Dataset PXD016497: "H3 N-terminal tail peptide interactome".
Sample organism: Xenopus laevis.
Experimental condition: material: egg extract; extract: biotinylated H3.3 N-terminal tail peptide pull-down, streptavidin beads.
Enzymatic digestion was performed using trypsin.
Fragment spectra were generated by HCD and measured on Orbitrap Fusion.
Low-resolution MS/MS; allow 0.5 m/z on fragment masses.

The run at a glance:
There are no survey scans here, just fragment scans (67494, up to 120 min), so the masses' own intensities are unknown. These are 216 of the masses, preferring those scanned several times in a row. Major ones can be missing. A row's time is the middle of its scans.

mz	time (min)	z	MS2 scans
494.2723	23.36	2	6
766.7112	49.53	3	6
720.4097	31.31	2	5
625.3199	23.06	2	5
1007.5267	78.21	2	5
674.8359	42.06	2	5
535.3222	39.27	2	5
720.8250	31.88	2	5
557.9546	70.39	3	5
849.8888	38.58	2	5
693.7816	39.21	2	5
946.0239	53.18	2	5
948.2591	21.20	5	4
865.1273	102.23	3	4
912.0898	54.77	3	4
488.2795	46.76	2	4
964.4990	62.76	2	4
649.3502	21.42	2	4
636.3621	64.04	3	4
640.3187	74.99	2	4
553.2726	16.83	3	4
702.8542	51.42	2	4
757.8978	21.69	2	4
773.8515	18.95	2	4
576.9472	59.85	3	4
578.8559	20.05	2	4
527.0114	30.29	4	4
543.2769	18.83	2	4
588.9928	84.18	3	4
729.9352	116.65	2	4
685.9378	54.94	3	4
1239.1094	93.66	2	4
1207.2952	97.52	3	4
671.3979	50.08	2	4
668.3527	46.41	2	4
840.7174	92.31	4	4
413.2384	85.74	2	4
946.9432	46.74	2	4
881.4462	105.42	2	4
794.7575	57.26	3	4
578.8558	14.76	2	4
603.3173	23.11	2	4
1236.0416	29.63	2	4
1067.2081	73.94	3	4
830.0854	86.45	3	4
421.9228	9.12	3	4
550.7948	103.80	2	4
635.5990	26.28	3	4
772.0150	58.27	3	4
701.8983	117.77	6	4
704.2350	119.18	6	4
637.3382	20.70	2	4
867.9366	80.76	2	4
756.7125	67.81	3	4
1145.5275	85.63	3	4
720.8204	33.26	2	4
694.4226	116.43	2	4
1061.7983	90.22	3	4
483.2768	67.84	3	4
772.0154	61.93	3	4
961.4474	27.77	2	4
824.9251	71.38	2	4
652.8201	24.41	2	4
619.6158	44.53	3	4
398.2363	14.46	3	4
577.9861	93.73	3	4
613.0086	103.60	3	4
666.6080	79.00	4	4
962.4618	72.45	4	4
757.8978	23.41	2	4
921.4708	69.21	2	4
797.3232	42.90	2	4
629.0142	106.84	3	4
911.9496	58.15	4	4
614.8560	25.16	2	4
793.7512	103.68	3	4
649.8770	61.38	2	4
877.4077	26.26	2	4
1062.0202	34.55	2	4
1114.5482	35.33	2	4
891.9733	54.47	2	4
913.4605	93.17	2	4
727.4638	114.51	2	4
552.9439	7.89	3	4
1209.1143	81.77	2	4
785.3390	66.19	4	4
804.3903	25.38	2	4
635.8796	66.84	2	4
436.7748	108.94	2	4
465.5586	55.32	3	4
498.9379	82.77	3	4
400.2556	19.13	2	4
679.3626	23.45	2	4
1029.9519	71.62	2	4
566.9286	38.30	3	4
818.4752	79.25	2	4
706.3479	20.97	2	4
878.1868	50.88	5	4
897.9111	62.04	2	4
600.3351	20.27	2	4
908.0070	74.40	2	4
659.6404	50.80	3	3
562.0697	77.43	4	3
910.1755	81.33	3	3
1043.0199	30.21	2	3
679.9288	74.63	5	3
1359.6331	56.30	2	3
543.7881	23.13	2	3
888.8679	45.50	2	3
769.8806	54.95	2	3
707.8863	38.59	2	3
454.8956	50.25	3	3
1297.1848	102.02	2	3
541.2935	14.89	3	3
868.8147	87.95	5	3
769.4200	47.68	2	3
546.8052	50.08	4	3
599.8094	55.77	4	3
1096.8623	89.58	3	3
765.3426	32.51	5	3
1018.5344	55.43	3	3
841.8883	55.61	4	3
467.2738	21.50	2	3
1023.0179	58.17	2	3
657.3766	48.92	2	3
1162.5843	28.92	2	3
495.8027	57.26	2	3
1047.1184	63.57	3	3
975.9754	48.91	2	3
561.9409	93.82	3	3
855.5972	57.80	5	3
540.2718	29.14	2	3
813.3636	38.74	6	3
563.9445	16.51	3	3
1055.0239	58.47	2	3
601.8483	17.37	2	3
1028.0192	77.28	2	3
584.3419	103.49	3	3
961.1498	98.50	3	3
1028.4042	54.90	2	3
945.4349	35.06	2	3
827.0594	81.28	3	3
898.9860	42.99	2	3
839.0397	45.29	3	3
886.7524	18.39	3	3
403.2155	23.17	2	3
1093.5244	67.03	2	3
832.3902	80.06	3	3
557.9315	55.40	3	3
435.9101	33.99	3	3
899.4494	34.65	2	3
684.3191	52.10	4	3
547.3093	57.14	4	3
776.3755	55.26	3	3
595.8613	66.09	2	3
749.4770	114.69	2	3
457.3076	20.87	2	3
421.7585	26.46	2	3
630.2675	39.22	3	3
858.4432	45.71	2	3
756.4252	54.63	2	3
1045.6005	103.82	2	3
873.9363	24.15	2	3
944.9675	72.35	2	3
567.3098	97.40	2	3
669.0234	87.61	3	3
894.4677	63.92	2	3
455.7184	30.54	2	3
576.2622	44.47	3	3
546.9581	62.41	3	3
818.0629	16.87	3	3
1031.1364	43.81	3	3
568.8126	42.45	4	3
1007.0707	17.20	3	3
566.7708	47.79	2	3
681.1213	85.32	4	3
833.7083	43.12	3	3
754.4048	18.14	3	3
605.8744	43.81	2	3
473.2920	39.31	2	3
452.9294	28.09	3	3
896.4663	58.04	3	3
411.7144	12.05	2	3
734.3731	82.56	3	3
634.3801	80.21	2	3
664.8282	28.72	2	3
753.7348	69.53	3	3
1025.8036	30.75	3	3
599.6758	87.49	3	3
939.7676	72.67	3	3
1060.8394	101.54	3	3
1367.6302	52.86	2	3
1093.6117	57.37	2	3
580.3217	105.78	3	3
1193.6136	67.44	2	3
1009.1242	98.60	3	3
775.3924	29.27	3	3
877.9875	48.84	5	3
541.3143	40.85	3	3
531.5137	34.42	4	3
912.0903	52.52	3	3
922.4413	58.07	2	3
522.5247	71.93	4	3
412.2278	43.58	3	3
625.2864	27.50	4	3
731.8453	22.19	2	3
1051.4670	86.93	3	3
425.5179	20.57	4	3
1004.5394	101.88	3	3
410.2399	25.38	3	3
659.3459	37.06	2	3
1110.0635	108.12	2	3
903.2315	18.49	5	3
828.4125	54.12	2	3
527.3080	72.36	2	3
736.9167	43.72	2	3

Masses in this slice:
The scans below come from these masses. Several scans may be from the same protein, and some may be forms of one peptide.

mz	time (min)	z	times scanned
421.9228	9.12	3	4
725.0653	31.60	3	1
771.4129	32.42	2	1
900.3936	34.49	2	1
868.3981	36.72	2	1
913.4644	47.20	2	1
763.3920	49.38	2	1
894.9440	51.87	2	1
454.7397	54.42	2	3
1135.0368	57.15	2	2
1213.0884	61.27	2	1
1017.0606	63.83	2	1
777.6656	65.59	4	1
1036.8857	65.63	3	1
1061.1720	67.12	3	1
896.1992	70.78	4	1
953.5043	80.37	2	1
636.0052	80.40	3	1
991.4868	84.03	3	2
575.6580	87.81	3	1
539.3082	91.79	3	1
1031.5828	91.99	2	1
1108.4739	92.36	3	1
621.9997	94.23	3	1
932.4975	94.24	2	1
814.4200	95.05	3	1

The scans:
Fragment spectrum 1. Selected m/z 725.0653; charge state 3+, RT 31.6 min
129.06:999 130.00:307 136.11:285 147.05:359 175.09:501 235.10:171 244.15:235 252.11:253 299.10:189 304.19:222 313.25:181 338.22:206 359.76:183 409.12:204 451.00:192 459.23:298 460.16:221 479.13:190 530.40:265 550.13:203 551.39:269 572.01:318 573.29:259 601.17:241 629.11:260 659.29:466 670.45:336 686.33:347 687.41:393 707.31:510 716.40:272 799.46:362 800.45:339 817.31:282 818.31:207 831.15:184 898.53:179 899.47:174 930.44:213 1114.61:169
Peak identities: 147.05 = y1 +K; 459.23 = y4 +PSK; 573.29 = y5 +N; 686.33 = y6 +I; 799.46 = y7 +L; 898.53 = y8 +V; 338.22 = b3 +SLH; 359.76 = b7++; 817.31 = b8 +V; 930.44 = b9 +L; 530.40 = b10++ +E; 687.41 = b13++ +TNV; 129.06 = y1-H2O; 409.12 = b8++ or y11-H2O+++; 572.01 = b16+++ or b11-H2O++
First choice: SLHHAGDVLETNVLINPSKK via the M+1 peak
Chance of being right: 99%

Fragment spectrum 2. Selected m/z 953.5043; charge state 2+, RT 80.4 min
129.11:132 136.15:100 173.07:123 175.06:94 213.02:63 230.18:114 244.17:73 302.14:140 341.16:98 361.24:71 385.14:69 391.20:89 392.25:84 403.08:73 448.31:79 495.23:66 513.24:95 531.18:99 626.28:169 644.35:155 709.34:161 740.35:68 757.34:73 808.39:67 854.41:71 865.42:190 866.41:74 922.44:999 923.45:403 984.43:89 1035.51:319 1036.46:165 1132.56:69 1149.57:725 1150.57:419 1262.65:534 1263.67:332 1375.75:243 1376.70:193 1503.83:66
Peak identities: 175.06 = y1 +R; 361.24 = y3 +SV; 448.31 = y4 +S; 709.34 = y6 +NF; 808.39 = y7 +V; 865.42 = y8 +G; 922.44 = y9 +G; 1035.51 = y10 +I; 1149.57 = y11 +N; 1262.65 = y12 +L; 1375.75 = y13 +L; 1503.83 = y14 +Q; 173.07 = b2 +TA; 302.14 = b3 +E; 403.08 = b4 +T; 531.18 = b5 +Q; 644.35 = b6 +L; 757.34 = b7 +L; 984.43 = b9 +NI; 1132.56 = y11-NH3; 385.14 = b4-H2O; 513.24 = b5-H2O; 626.28 = b6-H2O; 740.35 = b7-NH3; 854.41 = b8-NH3; 866.41 = y8 isotope; 923.45 = y9 isotope; 1036.46 = y10 isotope; 1150.57 = y11 isotope; 1263.67 = y12 isotope; 1376.70 = y13 isotope
First choice: TAETQLLNIGGVNFSSVR
Chance of being right: 99%

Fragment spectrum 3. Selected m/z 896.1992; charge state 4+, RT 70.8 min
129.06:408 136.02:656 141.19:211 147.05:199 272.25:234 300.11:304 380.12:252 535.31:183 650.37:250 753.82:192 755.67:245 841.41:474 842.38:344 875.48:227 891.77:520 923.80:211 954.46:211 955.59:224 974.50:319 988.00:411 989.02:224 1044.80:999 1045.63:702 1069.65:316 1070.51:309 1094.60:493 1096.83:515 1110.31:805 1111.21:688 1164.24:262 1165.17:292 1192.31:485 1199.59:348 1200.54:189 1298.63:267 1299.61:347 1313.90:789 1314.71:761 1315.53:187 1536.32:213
Peak identities: 147.05 = y1 +K; 841.41 = y7; 954.46 = y8 +I; 1069.65 = y9 +D; 535.31 = y9++; 1094.60 = y27+++; 300.11 = b2 +LW; 988.00 = b16++; 1044.80 = b17++ +N; 1110.31 = b18++ +M; 1313.90 = b21++ +YED; 129.06 = y1-H2O; 272.25 = a2; 136.02 = immonium Y
First choice: LWLFGYDEQRRPLAVENMYEDISQDHVKK via the M+2 peak
Chance of being right: 80%
Runners-up: LWLFGYDEQ[Deamidated]RRPLAVENMYEDISQDHVKK via the M+1 peak, 5%
Either deamidation, or the instrument picked a heavier isotope.

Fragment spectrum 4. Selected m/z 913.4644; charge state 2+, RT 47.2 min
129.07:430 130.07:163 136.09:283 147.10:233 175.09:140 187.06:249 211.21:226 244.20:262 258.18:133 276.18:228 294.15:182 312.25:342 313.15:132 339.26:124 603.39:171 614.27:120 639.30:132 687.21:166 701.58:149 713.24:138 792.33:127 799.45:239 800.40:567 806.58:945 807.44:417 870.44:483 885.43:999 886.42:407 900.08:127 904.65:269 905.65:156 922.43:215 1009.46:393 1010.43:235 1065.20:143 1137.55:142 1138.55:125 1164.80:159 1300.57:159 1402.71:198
Peak identities: 147.10 = y1 +K; 276.18 = y2 +E; 639.30 = y5 +SYI; 1009.46 = y9; 1137.55 = y10 +K; 1300.57 = y11 +Y; 701.58 = y12++ +T; 806.58 = y14++ +PI; 312.25 = b3 +DVP; 129.07 = y1-H2O; 258.18 = y2-H2O; 294.15 = b3-H2O; 799.45 = b7-H2O; 800.40 = b7-NH3; 187.06 = a2; 904.65 = prec-H2O++; 136.09 = immonium Y; 1010.43 = y9 isotope; 1138.55 = y10 isotope
First choice: DVPITYKGPTDSYIEK
Chance of being right: 99%

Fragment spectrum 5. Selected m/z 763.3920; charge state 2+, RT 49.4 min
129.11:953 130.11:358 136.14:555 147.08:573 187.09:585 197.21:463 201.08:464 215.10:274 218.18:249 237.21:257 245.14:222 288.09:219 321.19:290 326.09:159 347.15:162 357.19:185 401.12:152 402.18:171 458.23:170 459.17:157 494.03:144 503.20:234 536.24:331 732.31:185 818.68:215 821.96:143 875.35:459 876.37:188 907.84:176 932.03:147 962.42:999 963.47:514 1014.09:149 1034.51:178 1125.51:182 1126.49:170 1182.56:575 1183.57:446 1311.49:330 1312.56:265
Peak identities: 147.08 = y1 +K; 218.18 = y2 +A; 402.18 = y4 +AL; 503.20 = y5 +T; 818.68 = y8 +SDI; 875.35 = y9 +G; 962.42 = y10 +S; 1125.51 = y11 +Y; 1182.56 = y12 +G; 1311.49 = y13 +E; 215.10 = b2 +LT; 401.12 = b4 +EG; 129.11 = y1-H2O; 357.19 = y7-H2O++; 197.21 = b2-H2O; 326.09 = b3-H2O; 187.09 = a2; 536.24 = a5; 136.14 = immonium Y; 876.37 = y9 isotope; 963.47 = y10 isotope; 1183.57 = y12 isotope; 1312.56 = y13 isotope
First choice: LTEGYSGSDITALAK
Chance of being right: 99%

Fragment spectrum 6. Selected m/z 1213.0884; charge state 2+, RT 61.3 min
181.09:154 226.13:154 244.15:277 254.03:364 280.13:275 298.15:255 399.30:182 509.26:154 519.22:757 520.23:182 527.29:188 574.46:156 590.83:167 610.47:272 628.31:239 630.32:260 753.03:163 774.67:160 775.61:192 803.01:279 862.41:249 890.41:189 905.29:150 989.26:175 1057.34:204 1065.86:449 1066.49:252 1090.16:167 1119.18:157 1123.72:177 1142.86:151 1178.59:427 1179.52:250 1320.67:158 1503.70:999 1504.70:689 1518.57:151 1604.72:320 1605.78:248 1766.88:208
Peak identities: 519.22 = y4; 862.41 = y7 +SQQ; 1178.59 = y11; 1503.70 = y14 +PLD; 1604.72 = y15 +T; 803.01 = y15++; 1065.86 = y20++; 630.32 = y5-NH3; 905.29 = b8-NH3; 520.23 = y4 isotope; 1179.52 = y11 isotope; 1504.70 = y14 isotope; 1605.78 = y15 isotope
First choice: YMPTVTQTPLDGSTASQQPQFK
Chance of being right: 90%

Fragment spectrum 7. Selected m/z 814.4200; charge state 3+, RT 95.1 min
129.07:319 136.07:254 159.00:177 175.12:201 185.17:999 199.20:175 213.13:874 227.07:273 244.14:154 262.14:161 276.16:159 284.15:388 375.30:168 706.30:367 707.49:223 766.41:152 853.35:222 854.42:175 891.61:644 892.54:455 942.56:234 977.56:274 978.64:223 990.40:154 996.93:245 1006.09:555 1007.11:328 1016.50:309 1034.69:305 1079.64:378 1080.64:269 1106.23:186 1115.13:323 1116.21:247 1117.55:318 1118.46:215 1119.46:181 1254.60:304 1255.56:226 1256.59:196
Peak identities: 175.12 = y1 +R; 262.14 = y2 +S; 375.30 = y3 +L; 706.30 = y6 +PSF; 853.35 = y7 +F; 1016.50 = y8 +Y; 1117.55 = y9 +T; 1254.60 = y10 +H; 891.61 = y15++; 977.56 = y17++ +AT; 1006.09 = y18++ +G; 1079.64 = y19++ +F; 1115.13 = y20++ +A; 213.13 = b2 +VL; 284.15 = b3 +A; 244.14 = y2-H2O; 996.93 = y18-H2O++; 1106.23 = y20-H2O++; 185.17 = a2; 136.07 = immonium Y; 1118.46 = y9 isotope; 1255.56 = y10 isotope
First choice: VLAFGATPESTLHTYFPSFLSR
Chance of being right: 99%

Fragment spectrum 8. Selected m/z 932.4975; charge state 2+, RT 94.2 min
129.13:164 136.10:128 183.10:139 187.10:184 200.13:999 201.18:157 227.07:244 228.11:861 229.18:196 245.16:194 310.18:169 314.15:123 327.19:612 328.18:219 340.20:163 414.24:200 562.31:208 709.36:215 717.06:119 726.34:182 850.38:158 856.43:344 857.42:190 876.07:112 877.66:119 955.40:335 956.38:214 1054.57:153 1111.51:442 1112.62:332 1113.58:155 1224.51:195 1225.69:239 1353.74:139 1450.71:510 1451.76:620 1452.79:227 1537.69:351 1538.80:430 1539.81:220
Peak identities: 562.31 = y5; 709.36 = y6 +F; 856.43 = y7 +F; 955.40 = y8 +V; 1054.57 = y9 +V; 1111.51 = y10 +G; 1224.51 = y11 +L; 1353.74 = y12 +E; 1450.71 = y13 +P; 726.34 = y13++; 1537.69 = y14 +S; 228.11 = b2 +NL; 327.19 = b3 +V; 414.24 = b4 +S; 129.13 = y1-H2O; 717.06 = y13-H2O++; 310.18 = b3-NH3; 200.13 = a2; 857.42 = y7 isotope; 956.38 = y8 isotope; 1112.62 = y10 isotope
First choice: NLVSPELGVVFFNTAEK
Chance of being right: 99%

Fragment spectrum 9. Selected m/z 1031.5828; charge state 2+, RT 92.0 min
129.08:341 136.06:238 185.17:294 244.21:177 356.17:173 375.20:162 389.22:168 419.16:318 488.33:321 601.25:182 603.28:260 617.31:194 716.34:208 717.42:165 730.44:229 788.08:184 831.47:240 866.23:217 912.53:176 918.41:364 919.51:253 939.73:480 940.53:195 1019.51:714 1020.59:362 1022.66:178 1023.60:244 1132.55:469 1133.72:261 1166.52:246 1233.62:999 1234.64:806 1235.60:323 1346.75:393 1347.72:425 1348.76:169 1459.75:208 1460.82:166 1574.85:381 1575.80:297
Peak identities: 488.33 = y4; 601.25 = y5 +I; 730.44 = y6 +E; 831.47 = y7 +T; 918.41 = y8 +S; 1019.51 = y9 +T; 1132.55 = y10 +L; 1233.62 = y11 +T; 617.31 = y11++; 1346.75 = y12 +L; 1459.75 = y13 +L; 1574.85 = y14 +D; 788.08 = y14++; 866.23 = y16++ +GV; 939.73 = y17++ +F; 185.17 = b2 +IA; 389.22 = b4 +FG; 603.28 = b6 +VD; 716.34 = b7 +L; 129.08 = y1-H2O; 912.53 = b9-H2O; 1022.66 = prec-H2O++; 919.51 = y8 isotope; 1020.59 = y9 isotope; 1133.72 = y10 isotope; 1234.64 = y11 isotope; 1460.82 = y13 isotope; 1575.80 = y14 isotope
First choice: IAFGVDLLTLTSTEIANRK
Chance of being right: 99%

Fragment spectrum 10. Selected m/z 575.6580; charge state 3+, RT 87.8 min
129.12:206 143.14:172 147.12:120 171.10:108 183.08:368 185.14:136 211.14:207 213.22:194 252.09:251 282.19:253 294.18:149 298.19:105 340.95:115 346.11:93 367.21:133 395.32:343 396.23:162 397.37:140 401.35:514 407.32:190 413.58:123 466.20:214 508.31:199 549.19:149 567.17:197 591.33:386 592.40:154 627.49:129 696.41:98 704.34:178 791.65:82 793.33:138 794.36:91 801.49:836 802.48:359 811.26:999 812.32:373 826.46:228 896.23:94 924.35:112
Peak identities: 147.12 = y1 +K; 294.18 = y2 +F; 407.32 = y3 +I; 591.33 = y5 +AI; 704.34 = y6 +I; 801.49 = y7 +P; 401.35 = y7++; 252.09 = b2 +HN; 466.20 = b4 +TL; 567.17 = b5 +T; 696.41 = b6 +E; 811.26 = b7 +D; 924.35 = b8 +I; 129.12 = y1-H2O; 549.19 = b5-H2O; 793.33 = b7-H2O; 592.40 = y5 isotope; 802.48 = y7 isotope; 812.32 = b7 isotope
First choice: HNTLTEDIPIAIIFK
Chance of being right: 99%

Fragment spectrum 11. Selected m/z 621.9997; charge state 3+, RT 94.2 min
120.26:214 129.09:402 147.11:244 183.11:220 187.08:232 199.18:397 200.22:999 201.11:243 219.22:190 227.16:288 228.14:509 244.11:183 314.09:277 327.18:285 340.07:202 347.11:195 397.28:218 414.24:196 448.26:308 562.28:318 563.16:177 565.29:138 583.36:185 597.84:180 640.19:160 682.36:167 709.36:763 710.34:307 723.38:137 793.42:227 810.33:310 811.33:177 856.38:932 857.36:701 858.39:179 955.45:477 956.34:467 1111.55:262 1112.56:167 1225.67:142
The same neutral mass as scan 8, in a different charge state and at about the same time. The peaks in common include scan 8's b2, b3, b4, y5, y6, y7, y8 and y10.
Peak identities: 147.11 = y1 +K; 347.11 = y3 +AE; 448.26 = y4 +T; 562.28 = y5 +N; 709.36 = y6 +F; 856.38 = y7 +F; 955.45 = y8 +V; 1111.55 = y10 +GV; 228.14 = b2 +NL; 327.18 = b3 +V; 414.24 = b4 +S; 640.19 = b6 +PE; 810.33 = b8 +LG; 129.09 = y1-H2O; 793.42 = b8-NH3; 200.22 = a2; 120.26 = immonium F; 710.34 = y6 isotope; 811.33 = b8 isotope; 1112.56 = y10 isotope
First choice: NLVSPELGVVFFNTAEK
Chance of being right: 99%

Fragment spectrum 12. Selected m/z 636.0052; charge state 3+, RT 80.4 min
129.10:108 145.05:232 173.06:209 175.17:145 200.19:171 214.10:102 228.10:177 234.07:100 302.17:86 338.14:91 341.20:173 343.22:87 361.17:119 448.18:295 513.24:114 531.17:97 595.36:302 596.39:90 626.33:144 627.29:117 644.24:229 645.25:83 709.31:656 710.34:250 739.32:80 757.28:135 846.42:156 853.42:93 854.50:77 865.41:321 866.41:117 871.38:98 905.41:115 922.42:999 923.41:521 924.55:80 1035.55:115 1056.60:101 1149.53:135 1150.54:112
Same neutral mass as scan 2, at another charge and at about the same time. The peaks in common include that scan's y1, y3, y4, y6, y8, y9, y10 and y11.
Peak identities: 175.17 = y1 +R; 361.17 = y3 +SV; 448.18 = y4 +S; 595.36 = y5 +F; 709.31 = y6 +N; 865.41 = y8 +GV; 922.42 = y9 +G; 1035.55 = y10 +I; 1149.53 = y11 +N; 173.06 = b2 +TA; 302.17 = b3 +E; 531.17 = b5 +TQ; 644.24 = b6 +L; 757.28 = b7 +L; 871.38 = b8 +N; 343.22 = y3-H2O; 905.41 = y9-NH3; 626.33 = b6-H2O; 739.32 = b7-H2O; 853.42 = b8-H2O; 145.05 = a2; 596.39 = y5 isotope; 645.25 = b6 isotope; 710.34 = y6 isotope; 923.41 = y9 isotope; 1150.54 = y11 isotope
First choice: TAETQLLNIGGVNFSSVR
Chance of being right: 99%

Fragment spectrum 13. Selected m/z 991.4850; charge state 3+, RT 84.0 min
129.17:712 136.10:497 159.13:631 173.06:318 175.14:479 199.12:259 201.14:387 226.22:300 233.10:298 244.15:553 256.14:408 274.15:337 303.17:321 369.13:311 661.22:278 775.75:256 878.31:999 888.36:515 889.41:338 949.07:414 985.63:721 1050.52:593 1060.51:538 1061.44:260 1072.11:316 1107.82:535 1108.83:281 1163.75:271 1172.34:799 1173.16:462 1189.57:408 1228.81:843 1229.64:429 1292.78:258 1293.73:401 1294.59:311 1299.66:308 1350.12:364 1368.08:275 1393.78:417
Peak identities: 175.14 = y1 +R; 661.22 = y5; 888.36 = y7 +QV; 1060.51 = y9 +AT; 1050.52 = y17++; 1107.82 = y18++ +D; 1172.34 = y19++ +E; 1228.81 = y20++ +L; 1292.78 = y21++ +E; 1350.12 = y22++ +L; 274.15 = b2 +WS; 775.75 = y19-H2O+++; 256.14 = b2-H2O; 159.13 = immonium W; 889.41 = y7 isotope; 1061.44 = y9 isotope
First choice: WSLELEDQEKHFLQQATQVNAWDR via the M+1 peak
Chance of being right: 50%
Runners-up: WSLELEDQEKHFLQQ[Deamidated]ATQVNAWDR, 20%; WSLELEDQEKHFLQQATQ[Deamidated]VNAWDR, 5%
Either deamidation, or the instrument picked a heavier isotope.

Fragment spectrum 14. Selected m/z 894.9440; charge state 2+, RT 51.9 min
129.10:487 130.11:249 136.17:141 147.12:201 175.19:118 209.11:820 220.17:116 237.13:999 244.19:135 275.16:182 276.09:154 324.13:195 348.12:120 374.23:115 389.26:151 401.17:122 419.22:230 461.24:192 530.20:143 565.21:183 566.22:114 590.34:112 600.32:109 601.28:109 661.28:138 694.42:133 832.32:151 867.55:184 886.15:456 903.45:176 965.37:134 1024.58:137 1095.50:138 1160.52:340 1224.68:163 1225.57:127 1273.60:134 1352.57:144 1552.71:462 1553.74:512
Peak identities: 147.12 = y1 +K; 275.16 = y3 +GA; 374.23 = y4 +V; 461.24 = y5 +S; 590.34 = y6 +E; 661.28 = y7 +A; 1024.58 = y10 +EAY; 1095.50 = y11 +A; 1224.68 = y12 +E; 1352.57 = y13 +Q; 1552.71 = y15 +SI; 237.13 = b2 +HV; 324.13 = b3 +S; 565.21 = b5 +IQ; 694.42 = b6 +E; 965.37 = b9 +AEA; 600.32 = b11++ +YA; 129.10 = y1-H2O; 419.22 = b4-H2O; 1553.74 = b15-H2O; 209.11 = a2; 886.15 = prec-H2O++; 136.17 = immonium Y; 1225.57 = y12 isotope
First choice: HVSIQEAEAYAESVGAK
Chance of being right: 99%

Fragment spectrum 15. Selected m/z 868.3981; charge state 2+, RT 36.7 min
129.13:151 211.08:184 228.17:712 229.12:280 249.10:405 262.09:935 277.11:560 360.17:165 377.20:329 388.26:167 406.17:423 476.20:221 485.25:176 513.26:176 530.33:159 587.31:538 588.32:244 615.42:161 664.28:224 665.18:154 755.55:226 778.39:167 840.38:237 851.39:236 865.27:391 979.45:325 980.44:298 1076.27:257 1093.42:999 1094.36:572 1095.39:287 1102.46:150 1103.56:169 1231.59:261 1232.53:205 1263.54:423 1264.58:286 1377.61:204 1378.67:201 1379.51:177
Peak identities: 262.09 = y2 +SR; 377.20 = y3 +D; 476.20 = y4 +V; 664.28 = y6 +GM; 778.39 = y7 +N; 865.27 = y8 +S; 979.45 = y9 +N; 1093.42 = y10 +N; 1263.54 = y12 +GI; 1377.61 = y13 +N; 228.17 = b2 +IN; 530.33 = b5 +MNG; 360.17 = y3-NH3; 211.08 = b2-NH3; 513.26 = b5-NH3; 615.42 = a6; 1094.36 = y10 isotope; 1264.58 = y12 isotope; 1378.67 = y13 isotope
First choice: INMNGINNSNGMVDSR
Chance of being right: 99%

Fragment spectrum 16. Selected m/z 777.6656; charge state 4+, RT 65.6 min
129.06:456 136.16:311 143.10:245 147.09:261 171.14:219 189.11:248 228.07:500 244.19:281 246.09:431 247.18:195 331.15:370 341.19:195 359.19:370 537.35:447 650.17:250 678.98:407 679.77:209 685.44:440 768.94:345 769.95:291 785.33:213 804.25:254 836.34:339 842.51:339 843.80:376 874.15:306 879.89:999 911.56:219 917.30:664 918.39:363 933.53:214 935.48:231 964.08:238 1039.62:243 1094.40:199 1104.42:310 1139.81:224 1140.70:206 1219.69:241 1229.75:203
Peak identities: 147.09 = y1 +K; 785.33 = y7; 1219.69 = y11; 678.98 = y12++ +H; 189.11 = b2 +ST; 129.06 = y1-H2O; 331.15 = a4; 228.07 = b3-H2O or y2-H2O; 246.09 = b3 or y2; 341.19 = b4-H2O or y3-H2O; 359.19 = b4 or y3; 917.30 = y26+++ or b27+++; 136.16 = immonium Y
First choice: STGLILDSGSTHTTAIPVHDGYVLQQGIVK
Chance of being right: 90%

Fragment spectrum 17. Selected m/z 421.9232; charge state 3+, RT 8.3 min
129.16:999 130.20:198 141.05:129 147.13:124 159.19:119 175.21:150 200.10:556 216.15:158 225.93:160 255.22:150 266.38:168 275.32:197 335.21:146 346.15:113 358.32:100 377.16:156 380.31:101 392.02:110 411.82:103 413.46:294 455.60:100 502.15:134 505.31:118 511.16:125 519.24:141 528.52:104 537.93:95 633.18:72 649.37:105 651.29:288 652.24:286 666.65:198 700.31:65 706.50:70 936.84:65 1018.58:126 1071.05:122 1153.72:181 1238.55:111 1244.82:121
Peak identities: no assignments
First choice: not identified

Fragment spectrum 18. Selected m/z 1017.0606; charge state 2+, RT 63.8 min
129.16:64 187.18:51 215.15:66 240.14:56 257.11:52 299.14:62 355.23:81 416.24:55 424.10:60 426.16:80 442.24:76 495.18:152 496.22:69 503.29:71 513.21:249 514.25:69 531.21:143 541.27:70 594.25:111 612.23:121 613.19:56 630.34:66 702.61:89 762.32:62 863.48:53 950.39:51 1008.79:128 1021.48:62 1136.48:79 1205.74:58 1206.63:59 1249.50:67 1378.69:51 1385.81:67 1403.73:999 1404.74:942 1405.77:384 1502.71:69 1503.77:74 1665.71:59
Peak identities: 416.24 = y4; 762.32 = y8; 863.48 = y9 +T; 1205.74 = y13; 1403.73 = y15 +PT; 702.61 = y15++; 215.15 = b2 +TL; 531.21 = b6; 630.34 = b7 +V; 129.16 = y1-H2O; 594.25 = y13-H2O++; 1385.81 = y15-H2O; 355.23 = b4-H2O; 442.24 = b5-H2O; 513.21 = b6-H2O; 612.23 = b7-H2O; 187.18 = a2; 1008.79 = prec-NH3++; 613.19 = b7-H2O isotope; 1404.74 = y15 isotope
First choice: TLASSAVPTGTLATSTASLGVK
Chance of being right: 90%

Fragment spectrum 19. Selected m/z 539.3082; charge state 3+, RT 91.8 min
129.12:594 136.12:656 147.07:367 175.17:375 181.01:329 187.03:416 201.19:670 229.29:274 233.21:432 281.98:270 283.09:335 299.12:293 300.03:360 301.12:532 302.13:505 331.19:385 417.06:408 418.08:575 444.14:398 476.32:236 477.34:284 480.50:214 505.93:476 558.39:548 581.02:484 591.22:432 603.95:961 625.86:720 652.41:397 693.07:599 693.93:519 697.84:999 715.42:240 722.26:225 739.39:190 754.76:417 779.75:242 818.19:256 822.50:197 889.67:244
Peak identities: no assignments
First choice: no confident match

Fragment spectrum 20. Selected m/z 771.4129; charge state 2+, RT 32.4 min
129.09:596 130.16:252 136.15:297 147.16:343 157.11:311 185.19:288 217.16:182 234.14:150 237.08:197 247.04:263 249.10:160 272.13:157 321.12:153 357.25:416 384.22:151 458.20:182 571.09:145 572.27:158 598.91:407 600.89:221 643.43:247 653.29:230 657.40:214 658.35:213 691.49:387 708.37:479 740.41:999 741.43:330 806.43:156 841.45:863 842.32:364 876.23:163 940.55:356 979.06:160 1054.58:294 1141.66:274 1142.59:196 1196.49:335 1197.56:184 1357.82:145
Peak identities: 147.16 = y1 +K; 357.25 = y3 +PI; 643.43 = y7; 740.41 = y8 +P; 841.45 = y9 +T; 940.55 = y10 +V; 1054.58 = y11 +N; 1141.66 = y12 +S; 1357.82 = y14 +SE; 185.19 = b2 +AL; 272.13 = b3 +S; 129.09 = y1-H2O; 384.22 = b4-NH3; 157.11 = a2; 741.43 = y8 isotope; 842.32 = y9 isotope; 1142.59 = y12 isotope
First choice: ALSESNVTPGGTAPIK
Chance of being right: 99%

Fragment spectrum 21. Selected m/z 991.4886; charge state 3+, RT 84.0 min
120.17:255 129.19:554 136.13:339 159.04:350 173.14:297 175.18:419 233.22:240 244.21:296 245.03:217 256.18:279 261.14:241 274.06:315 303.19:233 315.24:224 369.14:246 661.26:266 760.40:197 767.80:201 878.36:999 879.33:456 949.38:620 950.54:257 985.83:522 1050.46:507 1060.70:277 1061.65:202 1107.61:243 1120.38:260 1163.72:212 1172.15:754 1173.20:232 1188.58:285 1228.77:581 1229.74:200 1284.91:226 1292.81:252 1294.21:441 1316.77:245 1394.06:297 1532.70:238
Peak identities: 175.18 = y1 +R; 661.26 = y5; 760.40 = y6 +V; 1060.70 = y9 +ATQ; 1188.58 = y10 +Q; 1316.77 = y11 +Q; 1050.46 = y17++; 1107.61 = y18++ +D; 1172.15 = y19++ +E; 1228.77 = y20++ +L; 274.06 = b2 +WS; 315.24 = b5++ +LEL; 256.18 = b2-H2O; 369.14 = b3-H2O; 120.17 = immonium F; 159.04 = immonium W; 1061.65 = y9 isotope
First choice: WSLELEDQEKHFLQQATQVNAWDR via the M+1 peak
Chance of being right: 99%

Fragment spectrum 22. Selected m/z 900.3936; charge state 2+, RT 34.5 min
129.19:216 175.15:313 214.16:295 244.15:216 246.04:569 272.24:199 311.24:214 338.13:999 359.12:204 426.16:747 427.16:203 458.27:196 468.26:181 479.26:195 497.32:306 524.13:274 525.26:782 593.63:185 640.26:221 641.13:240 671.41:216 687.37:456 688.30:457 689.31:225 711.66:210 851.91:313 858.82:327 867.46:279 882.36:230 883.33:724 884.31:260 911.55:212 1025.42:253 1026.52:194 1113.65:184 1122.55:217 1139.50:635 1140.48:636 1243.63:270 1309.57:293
Peak identities: 175.15 = y1 +R; 338.13 = y2 +Y; 911.55 = y8; 1025.42 = y9 +N; 1139.50 = y10 +N; 1309.57 = y12 +GI; 246.04 = b2 +MN; 359.12 = b3-H2O; 1026.52 = y9 isotope
First choice: MNMNGINNSNGTVDYR
Chance of being right: 90%

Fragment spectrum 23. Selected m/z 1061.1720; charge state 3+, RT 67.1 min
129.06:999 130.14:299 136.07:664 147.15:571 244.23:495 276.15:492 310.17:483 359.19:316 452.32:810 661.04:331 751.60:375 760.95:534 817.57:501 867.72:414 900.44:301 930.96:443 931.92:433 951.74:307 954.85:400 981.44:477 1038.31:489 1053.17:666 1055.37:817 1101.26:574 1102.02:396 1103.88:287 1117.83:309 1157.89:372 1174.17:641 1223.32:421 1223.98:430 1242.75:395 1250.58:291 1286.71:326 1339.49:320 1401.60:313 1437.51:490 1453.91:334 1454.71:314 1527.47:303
Peak identities: 147.15 = y1 +K; 310.17 = y2 +Y; 452.32 = y4 +AA; 954.85 = y16++; 1101.26 = y18++ +YE; 1157.89 = y19++ +I; 1223.32 = y20++ +M; 1339.49 = y22++ +TM; 1453.91 = y24++ +TQ; 1527.47 = y25++ +F; 276.15 = b2 +KF; 981.44 = b8; 1401.60 = b23++; 129.06 = y1-H2O; 359.19 = b3-H2O; 1055.37 = prec-H2O+++; 136.07 = immonium Y
First choice: KFTQTMMIYENDVYYYRPGLTDAAYK
Chance of being right: 90%

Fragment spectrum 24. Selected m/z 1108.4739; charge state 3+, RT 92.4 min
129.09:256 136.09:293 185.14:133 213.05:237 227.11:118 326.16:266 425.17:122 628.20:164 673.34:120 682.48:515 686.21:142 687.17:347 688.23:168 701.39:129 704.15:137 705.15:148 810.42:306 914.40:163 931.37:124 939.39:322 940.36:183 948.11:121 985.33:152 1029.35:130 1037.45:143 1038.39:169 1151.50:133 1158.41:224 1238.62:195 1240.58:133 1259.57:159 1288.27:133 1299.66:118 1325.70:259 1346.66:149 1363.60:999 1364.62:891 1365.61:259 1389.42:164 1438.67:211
Peak identities: 810.42 = y7; 939.39 = y8 +E; 1038.39 = y9 +V; 1151.50 = y10 +L; 1363.60 = y12 +PD; 682.48 = y12++; 704.15 = b7; 914.40 = b9 +PL; 985.33 = b10 +A; 931.37 = b18++; 1029.35 = b20++ +VP; 129.09 = y1-H2O; 686.21 = b7-H2O; 1240.58 = b13-H2O; 687.17 = b7-NH3 or b14++; 940.36 = y8 isotope; 1364.62 = y12 isotope
First choice: QSMDGNAPLASGEDEDDEVPDLVENFDEASK
Chance of being right: 90%

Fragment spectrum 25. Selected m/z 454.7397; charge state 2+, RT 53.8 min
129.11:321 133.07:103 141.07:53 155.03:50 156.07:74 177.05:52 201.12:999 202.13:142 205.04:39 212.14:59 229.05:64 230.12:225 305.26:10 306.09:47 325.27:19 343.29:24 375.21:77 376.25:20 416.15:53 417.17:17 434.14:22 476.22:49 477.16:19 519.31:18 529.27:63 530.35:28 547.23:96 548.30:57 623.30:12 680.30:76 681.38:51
Peak identities: 375.21 = y3 +KLD; 476.22 = y4 +T; 680.30 = y6 +GF; 201.12 = a2; 376.25 = y3 isotope; 477.16 = y4 isotope
First choice: DIGFTKLD
Chance of being right: 80%

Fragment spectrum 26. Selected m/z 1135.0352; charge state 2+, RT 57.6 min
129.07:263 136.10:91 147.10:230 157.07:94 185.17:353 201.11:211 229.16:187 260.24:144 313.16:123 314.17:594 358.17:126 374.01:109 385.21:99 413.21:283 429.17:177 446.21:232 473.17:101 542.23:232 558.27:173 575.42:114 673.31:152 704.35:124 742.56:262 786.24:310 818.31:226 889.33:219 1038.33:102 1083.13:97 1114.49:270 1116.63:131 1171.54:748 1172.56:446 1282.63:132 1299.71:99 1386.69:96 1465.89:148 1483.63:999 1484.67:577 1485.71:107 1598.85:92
Peak identities: 147.10 = y1 +K; 260.24 = y2 +L; 446.21 = y3 +W; 575.42 = y4 +E; 704.35 = y5 +E; 818.31 = y6 +N; 889.33 = y7 +A; 1114.49 = y9 +PQ; 1171.54 = y10 +G; 1299.71 = y11 +Q; 1386.69 = y12 +S; 1483.63 = y13 +P; 742.56 = y13++; 1598.85 = y14 +D; 185.17 = b2 +IA; 314.17 = b3 +E; 413.21 = b4 +V; 542.23 = b5 +E; 786.24 = b7 +ED; 129.07 = y1-H2O; 429.17 = y3-NH3; 558.27 = y4-NH3; 1282.63 = y11-NH3; 157.07 = a2; 385.21 = a4; 1172.56 = y10 isotope; 1484.67 = y13 isotope
First choice: IAEVEEDPSQGPQANEEWLK
Chance of being right: 99%

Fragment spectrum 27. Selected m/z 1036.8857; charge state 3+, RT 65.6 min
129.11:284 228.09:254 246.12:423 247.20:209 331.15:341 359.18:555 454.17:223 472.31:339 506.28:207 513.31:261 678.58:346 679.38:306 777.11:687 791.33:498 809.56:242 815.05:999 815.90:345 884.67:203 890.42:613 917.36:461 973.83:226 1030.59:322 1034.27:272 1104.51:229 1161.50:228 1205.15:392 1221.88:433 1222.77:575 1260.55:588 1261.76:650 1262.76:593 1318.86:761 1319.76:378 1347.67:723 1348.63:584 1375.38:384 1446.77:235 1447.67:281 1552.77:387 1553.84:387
Peak identities: 884.67 = y8; 1104.51 = y10 +GY; 1552.77 = y14; 777.11 = y14++; 1161.50 = y22++; 1318.86 = y25++ +LDS; 973.83 = y28+++ +GLI; 472.31 = b5; 129.11 = y1-H2O; 454.17 = b5-H2O; 228.09 = b3-H2O or y2-H2O; 246.12 = y2 or b3; 359.18 = b4 or y3; 917.36 = y26+++ or b27+++; 1375.38 = y26++ or b27++; 1553.84 = y14 isotope
First choice: STGLILDSGSTHTTAIPVHDGYVLQQGIVK via the M+1 peak
Chance of being right: 90%

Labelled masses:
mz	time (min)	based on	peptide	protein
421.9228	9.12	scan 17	unknown	-
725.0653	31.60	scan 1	SLHHAGDVLETNVLINPSKK via the M+1 peak	Microtubule-associated protein 1S (A0A1L8HXF7)
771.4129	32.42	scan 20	ALSESNVTPGGTAPIK	tmem214-a
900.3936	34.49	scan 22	MNMNGINNSNGTVDYR	ube2v2
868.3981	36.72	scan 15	INMNGINNSNGMVDSR	a variant or close relative of ube2v2
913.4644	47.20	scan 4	DVPITYKGPTDSYIEK	polr3b.S
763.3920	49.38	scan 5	LTEGYSGSDITALAK	spast
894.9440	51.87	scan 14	HVSIQEAEAYAESVGAK	a variant or close relative of rab21.L
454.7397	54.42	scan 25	DIGFTKLD (uncertain)	a variant or close relative of rps29.S, if the peptide is right
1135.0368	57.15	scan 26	IAEVEEDPSQGPQANEEWLK	Microtubule-associated protein 1S (A0A1L8HXF7)
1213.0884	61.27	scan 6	YMPTVTQTPLDGSTASQQPQFK	polr3b.S
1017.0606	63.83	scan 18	TLASSAVPTGTLATSTASLGVK	nup62.L
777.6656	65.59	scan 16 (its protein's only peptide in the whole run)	STGLILDSGSTHTTAIPVHDGYVLQQGIVK	actl6a.S (rests on one peptide)
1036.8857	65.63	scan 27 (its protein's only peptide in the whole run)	STGLILDSGSTHTTAIPVHDGYVLQQGIVK via the M+1 peak	actl6a.S (rests on one peptide)
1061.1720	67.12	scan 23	KFTQTMMIYENDVYYYRPGLTDAAYK	Egg envelope component ZPAX (B7ZQD3)
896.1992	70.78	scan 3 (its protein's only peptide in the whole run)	LWLFGYDEQRRPLAVENMYEDISQDHVKK via the M+2 peak (uncertain)	atg3 (rests on one peptide)
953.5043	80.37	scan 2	TAETQLLNIGGVNFSSVR	Egg envelope component ZPAX (B7ZQD3)
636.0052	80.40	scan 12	TAETQLLNIGGVNFSSVR	Egg envelope component ZPAX (B7ZQD3)
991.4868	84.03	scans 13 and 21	WSLELEDQEKHFLQQATQVNAWDR via the M+1 peak	nup62.L
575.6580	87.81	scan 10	HNTLTEDIPIAIIFK	polr3b.S
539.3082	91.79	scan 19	unknown	-
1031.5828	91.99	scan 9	IAFGVDLLTLTSTEIANRK	Egg envelope component ZPAX (B7ZQD3)
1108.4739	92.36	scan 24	QSMDGNAPLASGEDEDDEVPDLVENFDEASK	a variant or close relative of Transcription factor BTF3 (A0A974E2H6)
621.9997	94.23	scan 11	NLVSPELGVVFFNTAEK	Microtubule-associated protein 1S (A0A1L8HXF7)
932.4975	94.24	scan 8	NLVSPELGVVFFNTAEK	Microtubule-associated protein 1S (A0A1L8HXF7)
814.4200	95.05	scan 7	VLAFGATPESTLHTYFPSFLSR	tmem214-a

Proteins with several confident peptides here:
- Scans 1, 8, 11 and 26: 3 peptides of Microtubule-associated protein 1S (LOC108713401, A0A1L8HXF7). These scans cover residues 76-95 and 304-340 of its 1315 residues.
- Scans 2, 9, 12 and 23: 3 peptides of Egg envelope component ZPAX (LOC398158, B7ZQD3). These scans cover residues 225-242, 297-315 and 664-689 of its 905 residues.
- Scans 4, 6 and 10: 3 peptides of DNA-directed RNA polymerase subunit beta (polr3b.S, A0A1L8GQY4). These scans cover residues 227-241 and 832-869 of its 1134 residues.
- Scans 7 and 20: 2 peptides of Transmembrane protein 214-A (tmem214-a, A0JMW6). These scans cover residues 28-43 and 344-365 of its 681 residues.
- Scans 15 and 22: 2 peptides of Ubiquitin-conjugating enzyme E2 variant 2 (ube2v2, Q7ZYP0) or of its close relatives.
- Scans 18 and 21: 2 peptides of Nuclear pore glycoprotein p62 (nup62.L, A0A8J1LET0). These scans cover residues 314-335 and 374-397 of its 556 residues. Scan 13 may belong here too.